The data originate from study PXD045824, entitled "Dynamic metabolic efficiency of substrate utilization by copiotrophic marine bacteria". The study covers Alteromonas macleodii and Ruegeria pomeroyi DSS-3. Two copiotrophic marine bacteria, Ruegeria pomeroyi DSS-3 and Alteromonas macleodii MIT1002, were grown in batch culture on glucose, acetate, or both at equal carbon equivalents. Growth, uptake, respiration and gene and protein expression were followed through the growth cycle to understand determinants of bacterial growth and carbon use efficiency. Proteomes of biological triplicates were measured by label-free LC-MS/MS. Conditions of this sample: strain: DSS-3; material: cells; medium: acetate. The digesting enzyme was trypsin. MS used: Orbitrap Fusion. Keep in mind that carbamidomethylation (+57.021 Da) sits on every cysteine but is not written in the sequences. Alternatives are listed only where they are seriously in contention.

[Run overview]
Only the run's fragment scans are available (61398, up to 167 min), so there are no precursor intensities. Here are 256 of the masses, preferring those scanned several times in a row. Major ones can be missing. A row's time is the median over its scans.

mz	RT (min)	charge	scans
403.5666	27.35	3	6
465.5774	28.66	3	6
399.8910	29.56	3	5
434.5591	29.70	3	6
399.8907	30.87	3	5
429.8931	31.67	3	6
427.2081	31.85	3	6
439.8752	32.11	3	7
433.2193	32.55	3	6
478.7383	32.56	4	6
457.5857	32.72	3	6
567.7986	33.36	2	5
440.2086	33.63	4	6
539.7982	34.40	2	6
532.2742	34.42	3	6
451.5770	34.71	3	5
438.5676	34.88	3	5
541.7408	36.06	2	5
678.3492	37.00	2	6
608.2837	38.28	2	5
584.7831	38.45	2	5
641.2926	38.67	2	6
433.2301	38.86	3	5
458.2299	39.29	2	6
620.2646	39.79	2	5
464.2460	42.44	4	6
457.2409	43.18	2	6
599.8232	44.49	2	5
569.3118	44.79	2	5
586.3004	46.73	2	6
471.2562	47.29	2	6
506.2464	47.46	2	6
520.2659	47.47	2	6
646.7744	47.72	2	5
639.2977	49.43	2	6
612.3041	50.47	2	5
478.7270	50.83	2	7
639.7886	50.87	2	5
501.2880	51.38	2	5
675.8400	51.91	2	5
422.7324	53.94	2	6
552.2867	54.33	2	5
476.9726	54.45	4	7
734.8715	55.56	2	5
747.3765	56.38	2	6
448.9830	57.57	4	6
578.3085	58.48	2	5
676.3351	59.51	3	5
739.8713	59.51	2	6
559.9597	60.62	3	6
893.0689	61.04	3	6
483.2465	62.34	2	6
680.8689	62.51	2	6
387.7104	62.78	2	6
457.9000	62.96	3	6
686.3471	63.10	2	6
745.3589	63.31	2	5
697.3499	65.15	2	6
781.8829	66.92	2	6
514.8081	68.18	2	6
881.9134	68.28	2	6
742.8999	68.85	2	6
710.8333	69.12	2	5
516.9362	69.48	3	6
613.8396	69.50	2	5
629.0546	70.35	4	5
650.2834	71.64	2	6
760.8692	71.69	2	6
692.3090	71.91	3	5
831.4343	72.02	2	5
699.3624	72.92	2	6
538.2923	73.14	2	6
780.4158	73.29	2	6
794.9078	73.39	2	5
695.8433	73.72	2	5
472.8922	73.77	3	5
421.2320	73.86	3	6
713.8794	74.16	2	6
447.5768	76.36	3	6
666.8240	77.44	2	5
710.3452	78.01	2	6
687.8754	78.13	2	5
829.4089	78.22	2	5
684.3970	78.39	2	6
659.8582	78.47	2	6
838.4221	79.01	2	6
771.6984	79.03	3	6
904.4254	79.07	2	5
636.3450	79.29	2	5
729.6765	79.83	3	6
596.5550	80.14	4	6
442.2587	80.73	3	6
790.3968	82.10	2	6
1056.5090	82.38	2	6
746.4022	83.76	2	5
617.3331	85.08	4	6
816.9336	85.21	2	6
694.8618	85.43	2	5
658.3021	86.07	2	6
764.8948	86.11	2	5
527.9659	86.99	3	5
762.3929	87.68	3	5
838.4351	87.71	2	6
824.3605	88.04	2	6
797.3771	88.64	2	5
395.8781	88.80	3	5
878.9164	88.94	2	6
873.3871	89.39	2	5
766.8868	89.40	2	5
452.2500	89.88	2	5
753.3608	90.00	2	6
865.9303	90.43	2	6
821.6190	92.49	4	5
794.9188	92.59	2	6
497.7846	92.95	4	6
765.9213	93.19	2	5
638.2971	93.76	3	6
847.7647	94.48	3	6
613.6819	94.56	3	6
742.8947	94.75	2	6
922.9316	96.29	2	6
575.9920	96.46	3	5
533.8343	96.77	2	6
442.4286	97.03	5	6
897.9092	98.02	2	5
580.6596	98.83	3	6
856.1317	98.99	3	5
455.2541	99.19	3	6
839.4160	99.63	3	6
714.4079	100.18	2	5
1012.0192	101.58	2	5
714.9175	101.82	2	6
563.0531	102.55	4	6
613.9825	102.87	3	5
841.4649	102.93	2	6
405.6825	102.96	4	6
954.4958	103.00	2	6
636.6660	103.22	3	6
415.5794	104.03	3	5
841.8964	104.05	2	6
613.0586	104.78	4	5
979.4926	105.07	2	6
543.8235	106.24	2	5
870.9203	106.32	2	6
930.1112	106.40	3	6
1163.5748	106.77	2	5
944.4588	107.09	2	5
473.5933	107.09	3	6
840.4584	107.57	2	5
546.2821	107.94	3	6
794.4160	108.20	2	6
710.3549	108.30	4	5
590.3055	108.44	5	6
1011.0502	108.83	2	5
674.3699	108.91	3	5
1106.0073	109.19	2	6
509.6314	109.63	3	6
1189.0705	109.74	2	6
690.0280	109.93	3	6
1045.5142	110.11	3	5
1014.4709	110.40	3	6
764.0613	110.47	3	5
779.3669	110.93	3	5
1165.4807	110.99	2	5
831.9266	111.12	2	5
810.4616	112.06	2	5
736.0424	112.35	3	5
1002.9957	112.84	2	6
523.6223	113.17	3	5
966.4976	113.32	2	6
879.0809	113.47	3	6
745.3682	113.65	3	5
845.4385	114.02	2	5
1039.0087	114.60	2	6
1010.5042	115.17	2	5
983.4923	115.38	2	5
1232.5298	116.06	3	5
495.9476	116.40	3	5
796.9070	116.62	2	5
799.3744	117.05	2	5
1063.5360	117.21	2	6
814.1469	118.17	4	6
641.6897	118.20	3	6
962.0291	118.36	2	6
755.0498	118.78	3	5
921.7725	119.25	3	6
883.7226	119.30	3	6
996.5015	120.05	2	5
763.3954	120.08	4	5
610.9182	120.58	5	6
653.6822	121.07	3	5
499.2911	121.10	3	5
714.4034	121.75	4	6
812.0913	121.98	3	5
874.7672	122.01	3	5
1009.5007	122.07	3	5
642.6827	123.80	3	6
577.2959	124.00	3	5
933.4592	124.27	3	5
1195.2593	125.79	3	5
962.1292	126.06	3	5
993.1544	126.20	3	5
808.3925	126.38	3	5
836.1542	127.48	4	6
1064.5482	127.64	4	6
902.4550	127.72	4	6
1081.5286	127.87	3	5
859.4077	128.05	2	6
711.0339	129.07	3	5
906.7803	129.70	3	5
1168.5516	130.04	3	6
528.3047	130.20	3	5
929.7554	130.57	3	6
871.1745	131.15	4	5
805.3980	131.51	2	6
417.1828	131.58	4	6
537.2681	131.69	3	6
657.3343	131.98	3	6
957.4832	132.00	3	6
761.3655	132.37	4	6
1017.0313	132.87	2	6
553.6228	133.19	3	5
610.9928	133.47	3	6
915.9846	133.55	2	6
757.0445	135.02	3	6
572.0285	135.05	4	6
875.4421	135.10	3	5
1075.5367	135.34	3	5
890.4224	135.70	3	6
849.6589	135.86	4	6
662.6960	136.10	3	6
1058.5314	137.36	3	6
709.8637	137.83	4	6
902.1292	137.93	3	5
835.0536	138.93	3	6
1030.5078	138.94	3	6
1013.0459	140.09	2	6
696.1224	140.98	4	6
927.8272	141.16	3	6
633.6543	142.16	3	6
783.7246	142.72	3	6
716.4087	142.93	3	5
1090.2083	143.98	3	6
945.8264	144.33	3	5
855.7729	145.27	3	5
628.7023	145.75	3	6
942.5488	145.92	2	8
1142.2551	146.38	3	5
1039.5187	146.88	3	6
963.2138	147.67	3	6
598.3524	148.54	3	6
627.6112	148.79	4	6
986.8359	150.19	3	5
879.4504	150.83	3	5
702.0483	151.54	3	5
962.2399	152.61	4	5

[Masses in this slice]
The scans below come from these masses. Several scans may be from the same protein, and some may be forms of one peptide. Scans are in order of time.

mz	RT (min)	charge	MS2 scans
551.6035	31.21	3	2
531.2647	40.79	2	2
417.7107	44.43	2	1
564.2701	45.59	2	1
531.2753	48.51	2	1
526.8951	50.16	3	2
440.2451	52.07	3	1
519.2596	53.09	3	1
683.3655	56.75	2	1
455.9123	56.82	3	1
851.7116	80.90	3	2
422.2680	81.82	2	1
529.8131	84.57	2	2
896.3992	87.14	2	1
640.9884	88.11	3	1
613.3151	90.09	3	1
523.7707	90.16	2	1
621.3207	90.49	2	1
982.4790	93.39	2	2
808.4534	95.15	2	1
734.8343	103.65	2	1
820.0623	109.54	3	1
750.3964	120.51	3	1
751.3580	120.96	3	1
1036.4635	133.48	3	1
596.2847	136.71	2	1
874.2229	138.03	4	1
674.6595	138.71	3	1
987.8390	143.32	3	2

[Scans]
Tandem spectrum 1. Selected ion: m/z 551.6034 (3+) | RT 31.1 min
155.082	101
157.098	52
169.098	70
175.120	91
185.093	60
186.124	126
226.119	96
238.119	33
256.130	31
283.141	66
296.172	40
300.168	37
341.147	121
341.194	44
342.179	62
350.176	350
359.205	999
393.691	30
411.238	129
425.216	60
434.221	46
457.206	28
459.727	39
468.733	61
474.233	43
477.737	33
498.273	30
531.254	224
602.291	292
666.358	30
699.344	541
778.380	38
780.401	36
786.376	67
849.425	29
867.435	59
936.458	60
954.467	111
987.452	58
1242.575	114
Ion assignments:
175.12 y1
359.21 y3
474.23 y4
531.25 y5
602.29 y6
699.34 y7
350.18 y7++
786.38 y8
393.69 y8++
987.45 y11
1242.58 y14
778.38 y18++
155.08 b2
226.12 b3
283.14 b4
411.24 b5
666.36 b8
780.40 b10
867.44 b11
434.22 b11++
954.47 b12
477.74 b12++
341.19 y3-H2O
342.18 y3-NH3
457.21 y4-NH3
849.43 b11-H2O
425.22 b11-H2O++
936.46 b12-H2O
468.73 b12-H2O++
157.10 int PS-CO
169.10 int PA
185.09 int PS
186.12 int GK
238.12 int PSA-H2O
256.13 int PSA
341.15 int PAGD
Possible sequences:
* PGAGKPSAGGSSPAGDPSR - 0.90
From: Translation initiation factor IF-2 (infB, Q5LWL4)

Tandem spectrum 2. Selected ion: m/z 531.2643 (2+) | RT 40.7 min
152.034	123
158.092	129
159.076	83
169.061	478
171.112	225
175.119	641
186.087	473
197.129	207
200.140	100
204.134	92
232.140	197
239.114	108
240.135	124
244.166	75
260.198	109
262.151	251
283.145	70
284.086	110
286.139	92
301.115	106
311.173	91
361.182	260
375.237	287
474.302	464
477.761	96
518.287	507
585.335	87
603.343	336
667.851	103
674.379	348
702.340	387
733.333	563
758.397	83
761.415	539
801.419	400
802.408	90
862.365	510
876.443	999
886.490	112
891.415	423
Ion assignments:
175.12 y1
262.15 y2
375.24 y3
474.30 y4
603.34 y5
674.38 y6
761.42 y7
876.44 y8
186.09 b2
301.12 b3
585.34 y5-H2O
169.06 b2-NH3
284.09 b3-NH3
158.09 a2
159.08 int SA
Possible sequences:
* GQDSAEVISR - 0.99
From: Guanylate kinase (gmk, Q5LS25)

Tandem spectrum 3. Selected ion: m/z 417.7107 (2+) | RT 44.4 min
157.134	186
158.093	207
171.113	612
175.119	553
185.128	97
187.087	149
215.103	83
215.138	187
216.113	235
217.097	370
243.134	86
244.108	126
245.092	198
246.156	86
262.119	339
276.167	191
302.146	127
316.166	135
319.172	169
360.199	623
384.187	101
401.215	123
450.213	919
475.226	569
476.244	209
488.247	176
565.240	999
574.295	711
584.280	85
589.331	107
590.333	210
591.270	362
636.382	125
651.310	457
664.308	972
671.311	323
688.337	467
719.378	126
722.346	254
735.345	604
Ion assignments:
175.12 y1
319.17 y3
450.21 y4
565.24 y5
664.31 y6
735.35 y7
171.11 b2
158.09 y1-NH3
302.15 y3-NH3
217.10 y4-NH3++
215.10 int VD
Possible sequences:
* VAVDMSGR - 0.99
From: L-lactate dehydrogenase, putative (SPO0813, Q5LV89)

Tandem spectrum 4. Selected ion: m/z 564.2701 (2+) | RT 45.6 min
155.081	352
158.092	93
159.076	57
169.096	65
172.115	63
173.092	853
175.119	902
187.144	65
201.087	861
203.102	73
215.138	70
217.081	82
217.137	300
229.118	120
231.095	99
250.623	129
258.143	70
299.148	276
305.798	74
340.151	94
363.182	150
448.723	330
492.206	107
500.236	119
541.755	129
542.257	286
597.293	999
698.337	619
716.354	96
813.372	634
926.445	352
Ion assignments:
175.12 y1
363.18 y3
500.24 y4
597.29 y5
299.15 y5++
698.34 y6
813.37 y7
926.45 y8
201.09 b2
158.09 y1-NH3
173.09 a2
217.08 int DT
229.12 int ID
Possible sequences:
* AEIDTPHGMR with an M+1 precursor - 0.99
From: Glyoxalase-like domain-containing protein (SPO1106, Q5LUE8)

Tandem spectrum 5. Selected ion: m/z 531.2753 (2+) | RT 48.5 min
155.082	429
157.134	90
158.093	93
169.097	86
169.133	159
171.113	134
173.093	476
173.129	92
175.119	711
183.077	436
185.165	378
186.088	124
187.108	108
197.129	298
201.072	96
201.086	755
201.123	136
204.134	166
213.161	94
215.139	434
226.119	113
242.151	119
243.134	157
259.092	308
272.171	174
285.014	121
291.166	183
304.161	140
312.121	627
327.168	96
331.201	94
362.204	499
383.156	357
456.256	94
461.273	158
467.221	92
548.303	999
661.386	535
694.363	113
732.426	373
Ion assignments:
291.17 y3
362.20 y4
461.27 y5
548.30 y6
661.39 y7
331.20 y7++
732.43 y8
201.09 b2
183.08 b2-H2O
312.12 b3-H2O
383.16 b4-H2O
173.09 a2
169.10 int SV-H2O
171.11 int VA
173.13 int LS-CO
187.11 int SV
201.12 int LS
Possible sequences:
* EAEALSVAGSK - 0.99
From: DUF2848 domain-containing protein (SPO1115, Q5LUD9)

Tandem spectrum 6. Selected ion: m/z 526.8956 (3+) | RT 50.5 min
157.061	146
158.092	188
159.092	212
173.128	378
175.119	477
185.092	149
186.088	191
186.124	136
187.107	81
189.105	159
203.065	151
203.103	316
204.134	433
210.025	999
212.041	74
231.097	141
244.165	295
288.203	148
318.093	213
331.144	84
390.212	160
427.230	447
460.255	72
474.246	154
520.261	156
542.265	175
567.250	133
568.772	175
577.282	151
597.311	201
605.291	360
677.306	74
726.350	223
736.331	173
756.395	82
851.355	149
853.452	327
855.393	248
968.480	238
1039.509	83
Ion assignments:
204.13 y2
390.21 y3
567.25 y9++
231.10 b2
186.12 y2-H2O
187.11 y2-NH3
736.33 y6-NH3
203.10 a2
159.09 W immonium
Possible sequences:
* TETNHDQAEYWGK - 0.90
From: Methyltransferase, UbiE/COQ5 family (SPO2042, Q5LRT2)

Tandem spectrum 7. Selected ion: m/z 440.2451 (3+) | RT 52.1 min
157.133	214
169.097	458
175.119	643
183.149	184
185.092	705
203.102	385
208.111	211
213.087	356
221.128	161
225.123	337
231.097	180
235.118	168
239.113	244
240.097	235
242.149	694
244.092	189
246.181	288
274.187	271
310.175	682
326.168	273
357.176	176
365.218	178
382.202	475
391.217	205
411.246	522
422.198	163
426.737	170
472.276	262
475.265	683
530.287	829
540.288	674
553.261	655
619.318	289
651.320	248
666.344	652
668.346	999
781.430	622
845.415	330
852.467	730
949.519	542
Ion assignments:
175.12 y1
274.19 y2
411.25 y3
540.29 y4
668.35 y5
781.43 y6
391.22 y6++
852.47 y7
426.74 y7++
949.52 y8
475.27 y8++
242.15 b2
651.32 y5-NH3
326.17 y5-NH3++
530.29 y9-H2O++
225.12 b2-NH3
169.10 int PA
Possible sequences:
* IQQPALQEHVR - 0.99
From: Guanylate kinase (gmk, Q5LS25)

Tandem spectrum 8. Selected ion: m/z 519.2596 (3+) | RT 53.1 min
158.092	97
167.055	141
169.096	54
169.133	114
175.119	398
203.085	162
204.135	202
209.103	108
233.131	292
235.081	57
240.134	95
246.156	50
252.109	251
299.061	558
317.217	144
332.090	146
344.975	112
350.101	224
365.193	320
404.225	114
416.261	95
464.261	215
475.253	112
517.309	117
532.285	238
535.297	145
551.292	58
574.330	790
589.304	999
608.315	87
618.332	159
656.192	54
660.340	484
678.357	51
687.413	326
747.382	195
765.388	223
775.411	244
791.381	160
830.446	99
Ion assignments:
175.12 y1
404.23 y3
532.29 y5
589.30 y6
660.34 y7
791.38 y8
252.11 b2
365.19 b3
464.26 b4
535.30 b5
765.39 b7
158.09 y1-NH3
235.08 b2-NH3
618.33 b6-H2O
747.38 b7-H2O
203.09 int MA
Possible sequences:
* NHLVATEMAGGAQTR - 0.99
From: histidine kinase (dctB, Q5LKZ3)

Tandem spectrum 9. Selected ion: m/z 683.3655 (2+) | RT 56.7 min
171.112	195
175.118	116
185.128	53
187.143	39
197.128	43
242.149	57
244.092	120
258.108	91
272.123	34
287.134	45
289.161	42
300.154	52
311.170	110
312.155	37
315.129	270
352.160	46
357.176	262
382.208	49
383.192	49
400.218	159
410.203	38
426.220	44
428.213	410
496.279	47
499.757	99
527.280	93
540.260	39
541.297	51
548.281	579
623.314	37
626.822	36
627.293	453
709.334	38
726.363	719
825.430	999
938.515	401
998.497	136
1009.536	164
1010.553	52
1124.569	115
Ion assignments:
175.12 y1
289.16 y3
426.22 y4
540.26 y5
627.29 y6
726.36 y7
825.43 y8
938.52 y9
1124.57 y11
626.82 y13++
171.11 b2
242.15 b3
357.18 b4
428.21 b5
541.30 b6
709.33 y7-NH3
496.28 y10-H2O++
410.20 b5-H2O
400.22 a5
185.13 int AI
244.09 int GAD
258.11 int ADA
300.15 int DAI
315.13 int GADA
Possible sequences:
* LGADAIVVSNHGGR - 0.99
From: L-lactate dehydrogenase, putative (SPO0813, Q5LV89)

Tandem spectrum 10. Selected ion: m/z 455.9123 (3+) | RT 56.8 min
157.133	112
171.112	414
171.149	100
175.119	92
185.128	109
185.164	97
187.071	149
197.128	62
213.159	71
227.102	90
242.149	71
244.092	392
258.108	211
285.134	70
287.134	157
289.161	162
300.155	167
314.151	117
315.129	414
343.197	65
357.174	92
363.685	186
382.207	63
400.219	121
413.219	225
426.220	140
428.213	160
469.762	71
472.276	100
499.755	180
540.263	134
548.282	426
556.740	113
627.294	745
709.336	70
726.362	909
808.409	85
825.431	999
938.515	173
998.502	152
The same neutral mass as scan 9, in a different charge state and at about the same time. Shared peaks include that scan's y1, y3, y4, y5, y6, y7, y8 and y9.
Ion assignments:
175.12 y1
289.16 y3
426.22 y4
540.26 y5
627.29 y6
314.15 y6++
726.36 y7
363.69 y7++
825.43 y8
413.22 y8++
938.52 y9
469.76 y9++
171.11 b2
242.15 b3
357.17 b4
428.21 b5
709.34 y7-NH3
808.41 y8-NH3
400.22 a5
157.13 int AI-CO
185.13 int AI
185.16 int IV-CO
187.07 int AD
213.16 int IV
244.09 int GAD
258.11 int ADA
300.16 int DAI
315.13 int GADA
Possible sequences:
* LGADAIVVSNHGGR - 0.99
From: L-lactate dehydrogenase, putative (SPO0813, Q5LV89)

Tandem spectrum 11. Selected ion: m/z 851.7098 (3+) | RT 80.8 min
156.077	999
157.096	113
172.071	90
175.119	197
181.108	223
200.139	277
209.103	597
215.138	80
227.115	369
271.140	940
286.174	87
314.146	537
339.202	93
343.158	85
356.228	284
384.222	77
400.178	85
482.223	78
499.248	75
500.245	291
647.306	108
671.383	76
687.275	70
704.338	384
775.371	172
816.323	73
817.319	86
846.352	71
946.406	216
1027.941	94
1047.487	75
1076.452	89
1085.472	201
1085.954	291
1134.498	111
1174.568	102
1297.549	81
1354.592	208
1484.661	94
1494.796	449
Ion assignments: no assignments
Possible sequences: none found

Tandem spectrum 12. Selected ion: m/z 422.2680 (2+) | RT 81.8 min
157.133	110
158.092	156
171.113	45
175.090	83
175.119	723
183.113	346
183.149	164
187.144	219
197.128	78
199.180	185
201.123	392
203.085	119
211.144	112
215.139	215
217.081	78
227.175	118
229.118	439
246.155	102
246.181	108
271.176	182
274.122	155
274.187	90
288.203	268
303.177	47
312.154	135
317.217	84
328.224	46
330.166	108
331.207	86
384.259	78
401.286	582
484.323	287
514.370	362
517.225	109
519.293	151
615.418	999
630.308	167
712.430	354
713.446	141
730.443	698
Ion assignments:
175.12 y1
288.20 y2
401.29 y3
514.37 y4
615.42 y5
730.44 y6
229.12 b2
330.17 b3
158.09 y1-NH3
271.18 y2-NH3
384.26 y3-NH3
712.43 y6-H2O
312.15 b3-H2O
201.12 a2
187.14 int TL-CO
197.13 int TL-H2O
199.18 int LI-CO
215.14 int TL
217.08 int DT
227.18 int LI
328.22 int TLI
Possible sequences:
* LDTLILR - 0.99
From: DUF2848 domain-containing protein (SPO1115, Q5LUD9)
Looks chimeric with: KDSGELIAMAVK, 3+, precursor 421.23. Ions: y2 246.18, y3 317.22, b5 517.23, y5 519.29, b6 630.31

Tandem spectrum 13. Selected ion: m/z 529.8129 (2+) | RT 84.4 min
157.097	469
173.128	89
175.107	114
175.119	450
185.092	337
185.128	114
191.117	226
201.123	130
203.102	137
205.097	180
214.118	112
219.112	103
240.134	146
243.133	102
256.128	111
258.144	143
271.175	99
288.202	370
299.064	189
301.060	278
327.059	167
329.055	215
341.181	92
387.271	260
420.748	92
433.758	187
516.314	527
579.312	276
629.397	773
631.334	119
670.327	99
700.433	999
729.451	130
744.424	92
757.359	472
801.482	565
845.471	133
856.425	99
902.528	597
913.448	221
Ion assignments:
175.12 y1
288.20 y2
387.27 y3
516.31 y4
629.40 y5
700.43 y6
801.48 y7
902.53 y8
157.10 b2
258.14 b3
271.18 y2-NH3
240.13 b3-H2O
341.18 b4-H2O
173.13 int VT-CO
175.11 int TT-CO
185.09 int TT-H2O
185.13 int AL
201.12 int VT
203.10 int TT
243.13 int LE
Possible sequences:
* GVTTALEVIR - 0.99
From: L-lactate dehydrogenase, putative (SPO0813, Q5LV89)
Looks chimeric with: FGVSYQGFR, 2+, precursor 530.76. Ions: b2 205.10, y5 670.33, y6 757.36, y7 856.43, y8 913.45

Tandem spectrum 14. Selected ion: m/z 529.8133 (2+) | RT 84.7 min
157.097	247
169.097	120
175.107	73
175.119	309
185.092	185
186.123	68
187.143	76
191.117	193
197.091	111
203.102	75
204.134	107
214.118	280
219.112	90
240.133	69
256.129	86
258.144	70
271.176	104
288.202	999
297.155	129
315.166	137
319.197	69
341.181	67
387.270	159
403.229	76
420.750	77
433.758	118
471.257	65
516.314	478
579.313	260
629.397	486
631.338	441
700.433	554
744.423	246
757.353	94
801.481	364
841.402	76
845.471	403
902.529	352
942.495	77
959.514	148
Same precursor as scan 13 and at about the same time. Recurring here: scan 13's y1, y2, y3, y4, y5, y6, y7 and y8.
Ion assignments:
175.12 y1
288.20 y2
387.27 y3
516.31 y4
629.40 y5
700.43 y6
801.48 y7
902.53 y8
157.10 b2
258.14 b3
271.18 y2-NH3
240.13 b3-H2O
341.18 b4-H2O
175.11 int TT-CO
185.09 int TT-H2O
203.10 int TT
Possible sequences:
* GVTTALEVIR - 0.99
From: L-lactate dehydrogenase, putative (SPO0813, Q5LV89)
Looks chimeric with: VNTLDLDLR, 2+, precursor 529.80. Ions: b2 214.12, b3 315.17, y3 403.23, y5 631.34, y6 744.42, y7 845.47, y8 959.51

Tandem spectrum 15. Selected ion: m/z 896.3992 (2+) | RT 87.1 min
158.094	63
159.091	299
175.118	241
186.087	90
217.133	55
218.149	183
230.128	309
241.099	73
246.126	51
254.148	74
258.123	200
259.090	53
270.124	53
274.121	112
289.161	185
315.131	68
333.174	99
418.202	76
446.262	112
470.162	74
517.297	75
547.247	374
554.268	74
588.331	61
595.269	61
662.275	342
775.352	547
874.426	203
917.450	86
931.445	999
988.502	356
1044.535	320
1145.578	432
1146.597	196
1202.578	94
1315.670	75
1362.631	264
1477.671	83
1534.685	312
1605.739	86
Ion assignments:
175.12 y1
289.16 y2
418.20 y3
547.25 y4
662.28 y5
775.35 y6
874.43 y7
931.45 y8
1044.54 y9
1145.58 y10
1362.63 y12
1477.67 y13
1534.69 y14
1605.74 y15
258.12 b2
158.09 y1-NH3
230.13 a2
259.09 int EE
159.09 W immonium
Possible sequences:
* WAGDGCTLGVIDEENR - 0.99
From: RES domain-containing protein (SPOA0142, Q5LL85)

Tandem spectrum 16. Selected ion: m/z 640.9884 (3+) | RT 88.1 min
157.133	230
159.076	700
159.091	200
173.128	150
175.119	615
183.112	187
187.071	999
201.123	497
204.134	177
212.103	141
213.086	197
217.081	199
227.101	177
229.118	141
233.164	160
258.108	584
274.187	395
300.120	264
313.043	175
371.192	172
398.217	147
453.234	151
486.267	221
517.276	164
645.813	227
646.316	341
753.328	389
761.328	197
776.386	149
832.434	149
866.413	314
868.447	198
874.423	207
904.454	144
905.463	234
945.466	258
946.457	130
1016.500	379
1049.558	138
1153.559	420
Ion assignments:
175.12 y1
517.28 y4
646.32 y5
874.42 y7
945.47 y8
1016.50 y9
1153.56 y10
645.81 y11++
832.43 y14++
187.07 b2
258.11 b3
371.19 b4
905.46 b8
453.23 b8++
159.08 a2
201.12 int LD-CO
229.12 int LD
398.22 int FLH
Possible sequences:
* DAALFLHHAALDEVQDR - 0.99
From: Methyltransferase type 11 domain-containing protein (SPO0072, Q5LWM1)

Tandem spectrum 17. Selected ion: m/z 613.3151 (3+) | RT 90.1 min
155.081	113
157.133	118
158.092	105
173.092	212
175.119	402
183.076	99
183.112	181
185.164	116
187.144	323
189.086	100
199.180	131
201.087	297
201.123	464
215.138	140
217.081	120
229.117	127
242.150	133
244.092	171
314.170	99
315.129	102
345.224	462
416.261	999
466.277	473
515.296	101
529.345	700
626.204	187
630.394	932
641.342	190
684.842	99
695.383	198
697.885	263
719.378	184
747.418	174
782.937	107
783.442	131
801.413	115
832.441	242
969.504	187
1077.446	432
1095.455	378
Ion assignments:
175.12 y1
345.22 y3
416.26 y4
529.35 y5
630.39 y6
684.84 y12++
229.12 b2
1095.46 b9
158.09 y1-NH3
1077.45 b9-H2O
201.12 a2
187.14 int IT-CO
215.14 int IT
242.15 int LQ
Possible sequences:
* EVLQHEEDDITLAGLR - 0.99
From: Hydrolase, carbon-nitrogen family (SPO0069, Q5LWM4)
Looks chimeric with: EAILSENEAVLALQHHTQPPPR, 4+, precursor 613.32. Ions: b2 201.09, b3 314.17, y4 466.28, y6 695.38, y7 832.44, y8 969.50

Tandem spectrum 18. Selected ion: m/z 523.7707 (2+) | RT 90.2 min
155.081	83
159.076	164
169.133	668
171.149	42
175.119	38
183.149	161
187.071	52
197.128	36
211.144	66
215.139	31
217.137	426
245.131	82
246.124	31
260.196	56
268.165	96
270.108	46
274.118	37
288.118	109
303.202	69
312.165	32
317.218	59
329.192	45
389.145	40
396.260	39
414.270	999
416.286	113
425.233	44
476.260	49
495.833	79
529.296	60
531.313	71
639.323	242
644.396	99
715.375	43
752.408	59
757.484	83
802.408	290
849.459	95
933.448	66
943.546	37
Ion assignments:
260.20 y2
317.22 y3
414.27 y4
529.30 y5
715.38 y6
802.41 y7
933.45 y8
245.13 b2
396.26 y4-H2O
217.14 a2
155.08 int PG
246.12 int SW-CO
268.17 int PGL
270.11 int DPG
274.12 int SW
389.15 int SWD
Possible sequences:
* LMSWDPGLK - 0.99
From: Guanylate kinase (gmk, Q5LS25)
Looks chimeric with: TGELLDLGVK, 2+, precursor 522.80. Ions: b2 159.08, b3 288.12, y3 303.20, y4 416.29, y5 531.31, y6 644.40, y7 757.48, y9 943.55

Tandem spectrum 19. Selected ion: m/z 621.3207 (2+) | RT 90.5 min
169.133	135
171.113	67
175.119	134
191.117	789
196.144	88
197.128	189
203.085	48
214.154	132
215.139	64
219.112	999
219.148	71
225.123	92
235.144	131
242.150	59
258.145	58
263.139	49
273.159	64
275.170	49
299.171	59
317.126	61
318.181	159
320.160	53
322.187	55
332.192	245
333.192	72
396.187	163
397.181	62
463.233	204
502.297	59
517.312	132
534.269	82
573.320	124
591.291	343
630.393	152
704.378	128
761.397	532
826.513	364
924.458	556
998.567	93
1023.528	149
Ion assignments:
275.17 y2
332.19 y3
463.23 y4
534.27 y5
591.29 y6
704.38 y7
761.40 y8
924.46 y9
1023.53 y10
219.11 b2
318.18 b3
258.15 y2-NH3
191.12 a2
171.11 int GL
203.09 int AM
235.14 int VY-CO
242.15 int LGA
263.14 int VY
299.17 int GLGA
317.13 int MGQ
320.16 int VYG
Possible sequences:
* AFVYGLGAMGQK - 0.99
From: L-lactate dehydrogenase, putative (SPO0813, Q5LV89)

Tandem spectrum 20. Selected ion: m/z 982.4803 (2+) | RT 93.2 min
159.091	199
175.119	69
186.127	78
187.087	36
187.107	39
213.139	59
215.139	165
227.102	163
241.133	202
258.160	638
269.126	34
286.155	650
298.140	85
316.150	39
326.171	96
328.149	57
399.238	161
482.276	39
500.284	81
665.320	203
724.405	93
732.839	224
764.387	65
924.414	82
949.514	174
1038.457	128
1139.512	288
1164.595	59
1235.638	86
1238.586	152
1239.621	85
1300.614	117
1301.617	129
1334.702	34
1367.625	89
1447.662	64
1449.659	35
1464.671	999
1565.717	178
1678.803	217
Ion assignments:
175.12 y1
665.32 y6
764.39 y7
924.41 y8
1038.46 y9
1139.51 y10
1238.59 y11
1367.63 y12
1464.67 y13
732.84 y13++
1565.72 y14
1678.80 y15
286.16 b2
399.24 b3
500.28 b4
482.28 b4-H2O
258.16 a2
187.11 int VS
215.14 int LT
227.10 int PE
326.17 int PEV
328.15 int TPE
159.09 W immonium
Possible sequences:
* WVLTPEVTNCVSNSTTR - 0.99
From: Hydrolase, carbon-nitrogen family (SPO0069, Q5LWM4)

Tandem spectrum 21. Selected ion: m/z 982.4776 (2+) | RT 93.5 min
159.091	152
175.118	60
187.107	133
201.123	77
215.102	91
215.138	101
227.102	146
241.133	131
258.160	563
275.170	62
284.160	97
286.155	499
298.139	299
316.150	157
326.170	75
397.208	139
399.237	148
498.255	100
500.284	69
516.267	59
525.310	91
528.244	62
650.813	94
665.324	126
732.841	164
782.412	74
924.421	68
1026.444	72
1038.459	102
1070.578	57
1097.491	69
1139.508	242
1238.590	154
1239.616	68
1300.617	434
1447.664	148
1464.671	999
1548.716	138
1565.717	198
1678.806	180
Same precursor as scan 20 and at about the same time. Shared peaks include that scan's y8, y9, y10, y11, y13, y13++, y14 and y15.
Ion assignments:
175.12 y1
665.32 y6
924.42 y8
1038.46 y9
1139.51 y10
1238.59 y11
1464.67 y13
732.84 y13++
1565.72 y14
1678.81 y15
286.16 b2
399.24 b3
500.28 b4
1447.66 y13-NH3
258.16 a2
187.11 int VS
201.12 int VT
215.14 int LT
227.10 int PE
326.17 int PEV
159.09 W immonium
Possible sequences:
* WVLTPEVTNCVSNSTTR - 0.99
From: Hydrolase, carbon-nitrogen family (SPO0069, Q5LWM4)

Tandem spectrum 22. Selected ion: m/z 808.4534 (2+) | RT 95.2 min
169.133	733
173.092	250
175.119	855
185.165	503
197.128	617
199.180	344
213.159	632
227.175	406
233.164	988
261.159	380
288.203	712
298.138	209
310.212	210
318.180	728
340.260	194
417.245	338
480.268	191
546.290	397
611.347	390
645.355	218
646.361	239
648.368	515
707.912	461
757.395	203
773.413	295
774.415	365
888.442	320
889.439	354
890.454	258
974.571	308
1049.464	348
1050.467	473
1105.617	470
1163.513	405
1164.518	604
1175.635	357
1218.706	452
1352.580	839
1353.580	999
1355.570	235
Ion assignments: no assignments
Possible sequences: unidentified

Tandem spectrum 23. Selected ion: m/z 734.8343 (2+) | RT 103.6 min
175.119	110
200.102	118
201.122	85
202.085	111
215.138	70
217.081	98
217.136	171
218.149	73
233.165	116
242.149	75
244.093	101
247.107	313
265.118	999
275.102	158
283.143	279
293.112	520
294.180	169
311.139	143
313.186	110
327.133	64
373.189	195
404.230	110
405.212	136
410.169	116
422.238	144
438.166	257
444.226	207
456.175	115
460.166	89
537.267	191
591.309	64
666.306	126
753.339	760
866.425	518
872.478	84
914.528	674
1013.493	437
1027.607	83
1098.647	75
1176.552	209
Ion assignments:
294.18 y2
422.24 y3
537.27 y4
666.31 y5
753.34 y6
866.43 y7
1013.49 y8
1176.55 y9
293.11 b2
456.18 b3
404.23 y3-H2O
405.21 y3-NH3
275.10 b2-H2O
438.17 b3-H2O
265.12 a2
201.12 int LS
217.08 int SE
244.09 int DQ
283.14 int YF-CO
311.14 int YF
327.13 int YY
460.17 int SEDQ
Possible sequences:
* EYYFLSEDQFK - 0.99
From: Guanylate kinase (gmk, Q5LS25)

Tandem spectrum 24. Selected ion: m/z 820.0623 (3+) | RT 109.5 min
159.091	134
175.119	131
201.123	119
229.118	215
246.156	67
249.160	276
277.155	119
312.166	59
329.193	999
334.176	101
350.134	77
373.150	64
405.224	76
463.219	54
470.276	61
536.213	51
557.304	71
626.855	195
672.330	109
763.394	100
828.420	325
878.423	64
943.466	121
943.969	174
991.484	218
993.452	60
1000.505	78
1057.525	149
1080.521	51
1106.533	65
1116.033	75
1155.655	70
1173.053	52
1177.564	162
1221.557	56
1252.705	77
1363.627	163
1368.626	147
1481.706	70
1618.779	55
Ion assignments:
175.12 y1
246.16 y2
763.39 y7
878.42 y8
993.45 y9
1106.53 y10
1221.56 y11
1368.63 y12
1481.71 y13
1618.78 y14
943.47 y17++
1173.05 y22++
229.12 b2
557.30 y5-H2O
201.12 a2
405.22 int PGIH
943.97 y17++ isotope
Possible sequences:
* IDAGSEPGIHIFDLDDTSVTEAR - 0.99
From: Hydrolase, carbon-nitrogen family (SPO0069, Q5LWM4)
Looks chimeric with: LYGEWYGVDLDPGR, 2+, precursor 820.39. Ions: b2 277.16, y3 329.19, b3 334.18, b4 463.22, y6 672.33, y8 828.42, y9 991.48, y10 1177.56, y12 1363.63

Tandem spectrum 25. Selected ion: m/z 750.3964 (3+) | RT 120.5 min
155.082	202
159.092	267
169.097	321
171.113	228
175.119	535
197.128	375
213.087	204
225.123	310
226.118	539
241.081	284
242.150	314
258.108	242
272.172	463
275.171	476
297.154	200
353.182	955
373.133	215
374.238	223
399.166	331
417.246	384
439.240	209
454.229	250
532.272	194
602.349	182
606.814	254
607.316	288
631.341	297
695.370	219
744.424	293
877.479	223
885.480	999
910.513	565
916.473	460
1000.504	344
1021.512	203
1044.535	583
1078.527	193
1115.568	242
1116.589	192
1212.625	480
Ion assignments:
175.12 y1
417.25 y3
532.27 y4
631.34 y5
744.42 y6
916.47 y8
1044.54 y10
1115.57 y11
1212.63 y12
606.81 y12++
197.13 b2
695.37 b7
877.48 b9-H2O
226.12 int PAG
297.15 int APAG
454.23 int PDLQ
607.32 y12++ isotope
Possible sequences:
* VPDLQAALSAAPAGAGDIVDLER - 0.99
From: Glyoxalase-like domain-containing protein (SPO1106, Q5LUE8)

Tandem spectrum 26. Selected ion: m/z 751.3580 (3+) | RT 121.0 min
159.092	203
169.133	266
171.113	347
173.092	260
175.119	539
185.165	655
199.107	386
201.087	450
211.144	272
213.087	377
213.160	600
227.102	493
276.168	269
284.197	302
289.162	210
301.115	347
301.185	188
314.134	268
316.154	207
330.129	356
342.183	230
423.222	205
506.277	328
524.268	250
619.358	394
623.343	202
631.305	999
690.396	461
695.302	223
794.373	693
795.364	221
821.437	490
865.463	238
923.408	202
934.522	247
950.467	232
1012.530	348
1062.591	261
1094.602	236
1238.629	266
Ion assignments: no assignments
Possible sequences: unidentified
Seems to contain ions of: IVAVEDAPDTPEFIEVTFEK, 3+, precursor 750.38. Ions: b2 213.16, b3 284.20, y3 423.22, y4 524.27, y5 623.34, y7 865.46, y8 1012.53, y10 1238.63

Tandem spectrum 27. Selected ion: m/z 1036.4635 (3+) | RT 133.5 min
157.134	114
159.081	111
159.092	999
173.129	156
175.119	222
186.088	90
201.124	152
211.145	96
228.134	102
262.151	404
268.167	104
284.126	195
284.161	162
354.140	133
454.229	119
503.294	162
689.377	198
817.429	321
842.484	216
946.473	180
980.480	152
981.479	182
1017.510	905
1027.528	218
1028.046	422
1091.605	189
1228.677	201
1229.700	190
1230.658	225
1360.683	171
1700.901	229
Ion assignments: no assignments
Possible sequences: unassigned

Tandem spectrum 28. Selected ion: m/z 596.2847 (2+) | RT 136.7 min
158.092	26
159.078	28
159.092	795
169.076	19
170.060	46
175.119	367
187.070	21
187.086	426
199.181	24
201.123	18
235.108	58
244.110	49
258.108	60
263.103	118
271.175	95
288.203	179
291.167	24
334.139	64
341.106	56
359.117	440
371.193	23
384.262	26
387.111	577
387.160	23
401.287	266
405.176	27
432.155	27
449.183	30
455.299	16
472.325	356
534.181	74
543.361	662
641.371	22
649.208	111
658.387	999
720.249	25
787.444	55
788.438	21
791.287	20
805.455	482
Ion assignments: no assignments
Possible sequences: not identified

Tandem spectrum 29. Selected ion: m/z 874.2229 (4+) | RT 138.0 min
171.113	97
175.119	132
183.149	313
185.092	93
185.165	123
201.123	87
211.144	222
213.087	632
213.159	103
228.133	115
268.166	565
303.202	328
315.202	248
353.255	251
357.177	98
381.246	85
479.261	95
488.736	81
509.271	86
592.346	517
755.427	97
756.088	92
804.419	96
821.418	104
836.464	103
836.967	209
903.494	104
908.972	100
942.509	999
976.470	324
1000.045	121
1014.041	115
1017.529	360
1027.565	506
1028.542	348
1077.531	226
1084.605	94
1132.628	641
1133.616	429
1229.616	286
Ion assignments: no assignments
Possible sequences: no confident match
Seems to contain ions of: LVEHLPDVNPDPLGLPDAVMMRPSVVAVLDGVK, 4+, precursor 873.97. Ions: b2 213.16, y3 303.20, b4 479.26, b5 592.35, b8 903.49, b11 1229.62

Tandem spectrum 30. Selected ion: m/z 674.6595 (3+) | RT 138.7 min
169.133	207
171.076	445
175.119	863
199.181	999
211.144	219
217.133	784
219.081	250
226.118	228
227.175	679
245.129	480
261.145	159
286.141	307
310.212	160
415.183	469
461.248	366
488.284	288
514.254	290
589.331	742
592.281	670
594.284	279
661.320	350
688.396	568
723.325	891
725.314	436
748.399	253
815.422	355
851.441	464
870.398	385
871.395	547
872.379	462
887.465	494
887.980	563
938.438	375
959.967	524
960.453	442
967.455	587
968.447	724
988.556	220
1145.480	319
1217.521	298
Ion assignments: no assignments
Possible sequences: none found

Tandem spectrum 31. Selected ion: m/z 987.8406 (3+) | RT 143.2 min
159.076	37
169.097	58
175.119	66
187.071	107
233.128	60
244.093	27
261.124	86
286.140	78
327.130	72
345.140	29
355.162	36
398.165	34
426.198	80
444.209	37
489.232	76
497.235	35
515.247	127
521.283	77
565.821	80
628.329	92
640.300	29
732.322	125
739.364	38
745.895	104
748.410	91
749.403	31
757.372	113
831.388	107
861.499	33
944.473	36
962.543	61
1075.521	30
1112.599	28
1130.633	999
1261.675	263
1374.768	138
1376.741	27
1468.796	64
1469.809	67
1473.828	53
Ion assignments:
175.12 y1
521.28 y4
748.41 y6
861.50 y7
962.54 y8
1130.63 y10
565.82 y10++
1261.68 y11
1374.77 y12
1473.83 y13
187.07 b2
286.14 b3
444.21 b5
515.25 b6
628.33 b7
757.37 b8
355.16 b4-H2O
426.20 b5-H2O
497.24 b6-H2O
739.36 b8-H2O
159.08 a2
169.10 int PA
233.13 int PY-CO
244.09 int EGG
261.12 int PY
489.23 int EPYV
Possible sequences:
* DAVSAALEPYVEGGEVLMPATINLFQAR - 0.99
From: Methyltransferase, UbiE/COQ5 family (SPO2042, Q5LRT2)

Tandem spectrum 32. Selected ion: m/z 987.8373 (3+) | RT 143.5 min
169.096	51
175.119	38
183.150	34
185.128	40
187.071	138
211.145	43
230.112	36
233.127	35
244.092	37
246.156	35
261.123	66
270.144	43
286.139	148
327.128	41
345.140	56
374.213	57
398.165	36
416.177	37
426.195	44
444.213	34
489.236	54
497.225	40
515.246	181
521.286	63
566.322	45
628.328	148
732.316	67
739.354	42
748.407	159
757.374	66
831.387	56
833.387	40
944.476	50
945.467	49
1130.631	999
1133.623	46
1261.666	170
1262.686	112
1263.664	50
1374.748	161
Same precursor as scan 31 and at about the same time. The peaks in common include scan 31's b7, b8, y1, y4, y6, y10, y11 and y12.
Ion assignments:
175.12 y1
246.16 y2
374.21 y3
521.29 y4
748.41 y6
1130.63 y10
1261.67 y11
1374.75 y12
187.07 b2
286.14 b3
444.21 b5
515.25 b6
628.33 b7
757.37 b8
426.20 b5-H2O
739.35 b8-H2O
169.10 int PA
185.13 int AL
230.11 int SAA
233.13 int PY-CO
244.09 int EGG
261.12 int PY
270.14 int PAT
489.24 int EPYV
Possible sequences:
* DAVSAALEPYVEGGEVLMPATINLFQAR - 0.99
From: Methyltransferase, UbiE/COQ5 family (SPO2042, Q5LRT2)

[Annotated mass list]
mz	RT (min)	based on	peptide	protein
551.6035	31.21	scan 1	PGAGKPSAGGSSPAGDPSR	infB
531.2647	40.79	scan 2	GQDSAEVISR	gmk
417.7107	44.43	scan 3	VAVDMSGR	L-lactate dehydrogenase, putative (Q5LV89)
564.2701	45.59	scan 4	AEIDTPHGMR with an M+1 precursor	Glyoxalase-like domain-containing protein (Q5LUE8)
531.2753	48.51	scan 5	EAEALSVAGSK	DUF2848 domain-containing protein (Q5LUD9)
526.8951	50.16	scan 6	TETNHDQAEYWGK	Methyltransferase, UbiE/COQ5 family (Q5LRT2)
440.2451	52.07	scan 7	IQQPALQEHVR	gmk
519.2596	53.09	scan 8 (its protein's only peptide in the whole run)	NHLVATEMAGGAQTR	dctB (rests on one peptide)
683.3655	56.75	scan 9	LGADAIVVSNHGGR	L-lactate dehydrogenase, putative (Q5LV89)
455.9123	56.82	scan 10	LGADAIVVSNHGGR	L-lactate dehydrogenase, putative (Q5LV89)
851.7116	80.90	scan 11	unknown	-
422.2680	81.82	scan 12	LDTLILR	DUF2848 domain-containing protein (Q5LUD9)
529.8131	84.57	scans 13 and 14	GVTTALEVIR	L-lactate dehydrogenase, putative (Q5LV89)
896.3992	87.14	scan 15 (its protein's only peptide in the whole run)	WAGDGCTLGVIDEENR	RES domain-containing protein (Q5LL85) (rests on one peptide)
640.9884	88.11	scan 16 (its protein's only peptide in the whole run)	DAALFLHHAALDEVQDR	Methyltransferase type 11 domain-containing protein (Q5LWM1) (rests on one peptide)
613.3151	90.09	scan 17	EVLQHEEDDITLAGLR	Hydrolase, carbon-nitrogen family (Q5LWM4)
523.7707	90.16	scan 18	LMSWDPGLK	gmk
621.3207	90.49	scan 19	AFVYGLGAMGQK	L-lactate dehydrogenase, putative (Q5LV89)
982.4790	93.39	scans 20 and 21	WVLTPEVTNCVSNSTTR	Hydrolase, carbon-nitrogen family (Q5LWM4)
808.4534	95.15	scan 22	unknown	-
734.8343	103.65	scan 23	EYYFLSEDQFK	gmk
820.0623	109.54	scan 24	IDAGSEPGIHIFDLDDTSVTEAR	Hydrolase, carbon-nitrogen family (Q5LWM4)
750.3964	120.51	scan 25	VPDLQAALSAAPAGAGDIVDLER	Glyoxalase-like domain-containing protein (Q5LUE8)
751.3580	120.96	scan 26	unknown	-
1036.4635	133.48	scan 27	unknown	-
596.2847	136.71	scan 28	unknown	-
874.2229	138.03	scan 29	unknown	-
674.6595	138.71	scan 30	unknown	-
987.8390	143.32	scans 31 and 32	DAVSAALEPYVEGGEVLMPATINLFQAR	Methyltransferase, UbiE/COQ5 family (Q5LRT2)

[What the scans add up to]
- Scans 2, 7, 18 and 23: 4 peptides of Guanylate kinase (gmk, Q5LS25). These scans cover residues 26-34, 53-63, 141-150 and 193-203 of its 213 residues.
- Scans 3, 9, 10, 13, 14 and 19: 4 peptides of L-lactate dehydrogenase, putative (SPO0813, Q5LV89). These scans cover residues 52-59, 266-279 and 332-353 of its 387 residues.
- Scans 4 and 25: 2 peptides of Glyoxalase-like domain-containing protein (SPO1106, Q5LUE8). These scans cover residues 88-110 and 188-197 of its 200 residues.
- Scans 5 and 12: 2 peptides of DUF2848 domain-containing protein (SPO1115, Q5LUD9). These scans cover residues 99-109 and 130-136 of its 217 residues.
- Scans 6, 31 and 32: 2 peptides of Methyltransferase, UbiE/COQ5 family (SPO2042, Q5LRT2). These scans cover residues 2-14 and 253-280 of its 285 residues.
- Scans 17, 20, 21 and 24: 3 peptides of Hydrolase, carbon-nitrogen family (SPO0069, Q5LWM4). These scans cover residues 35-51, 54-69 and 239-261 of its 276 residues.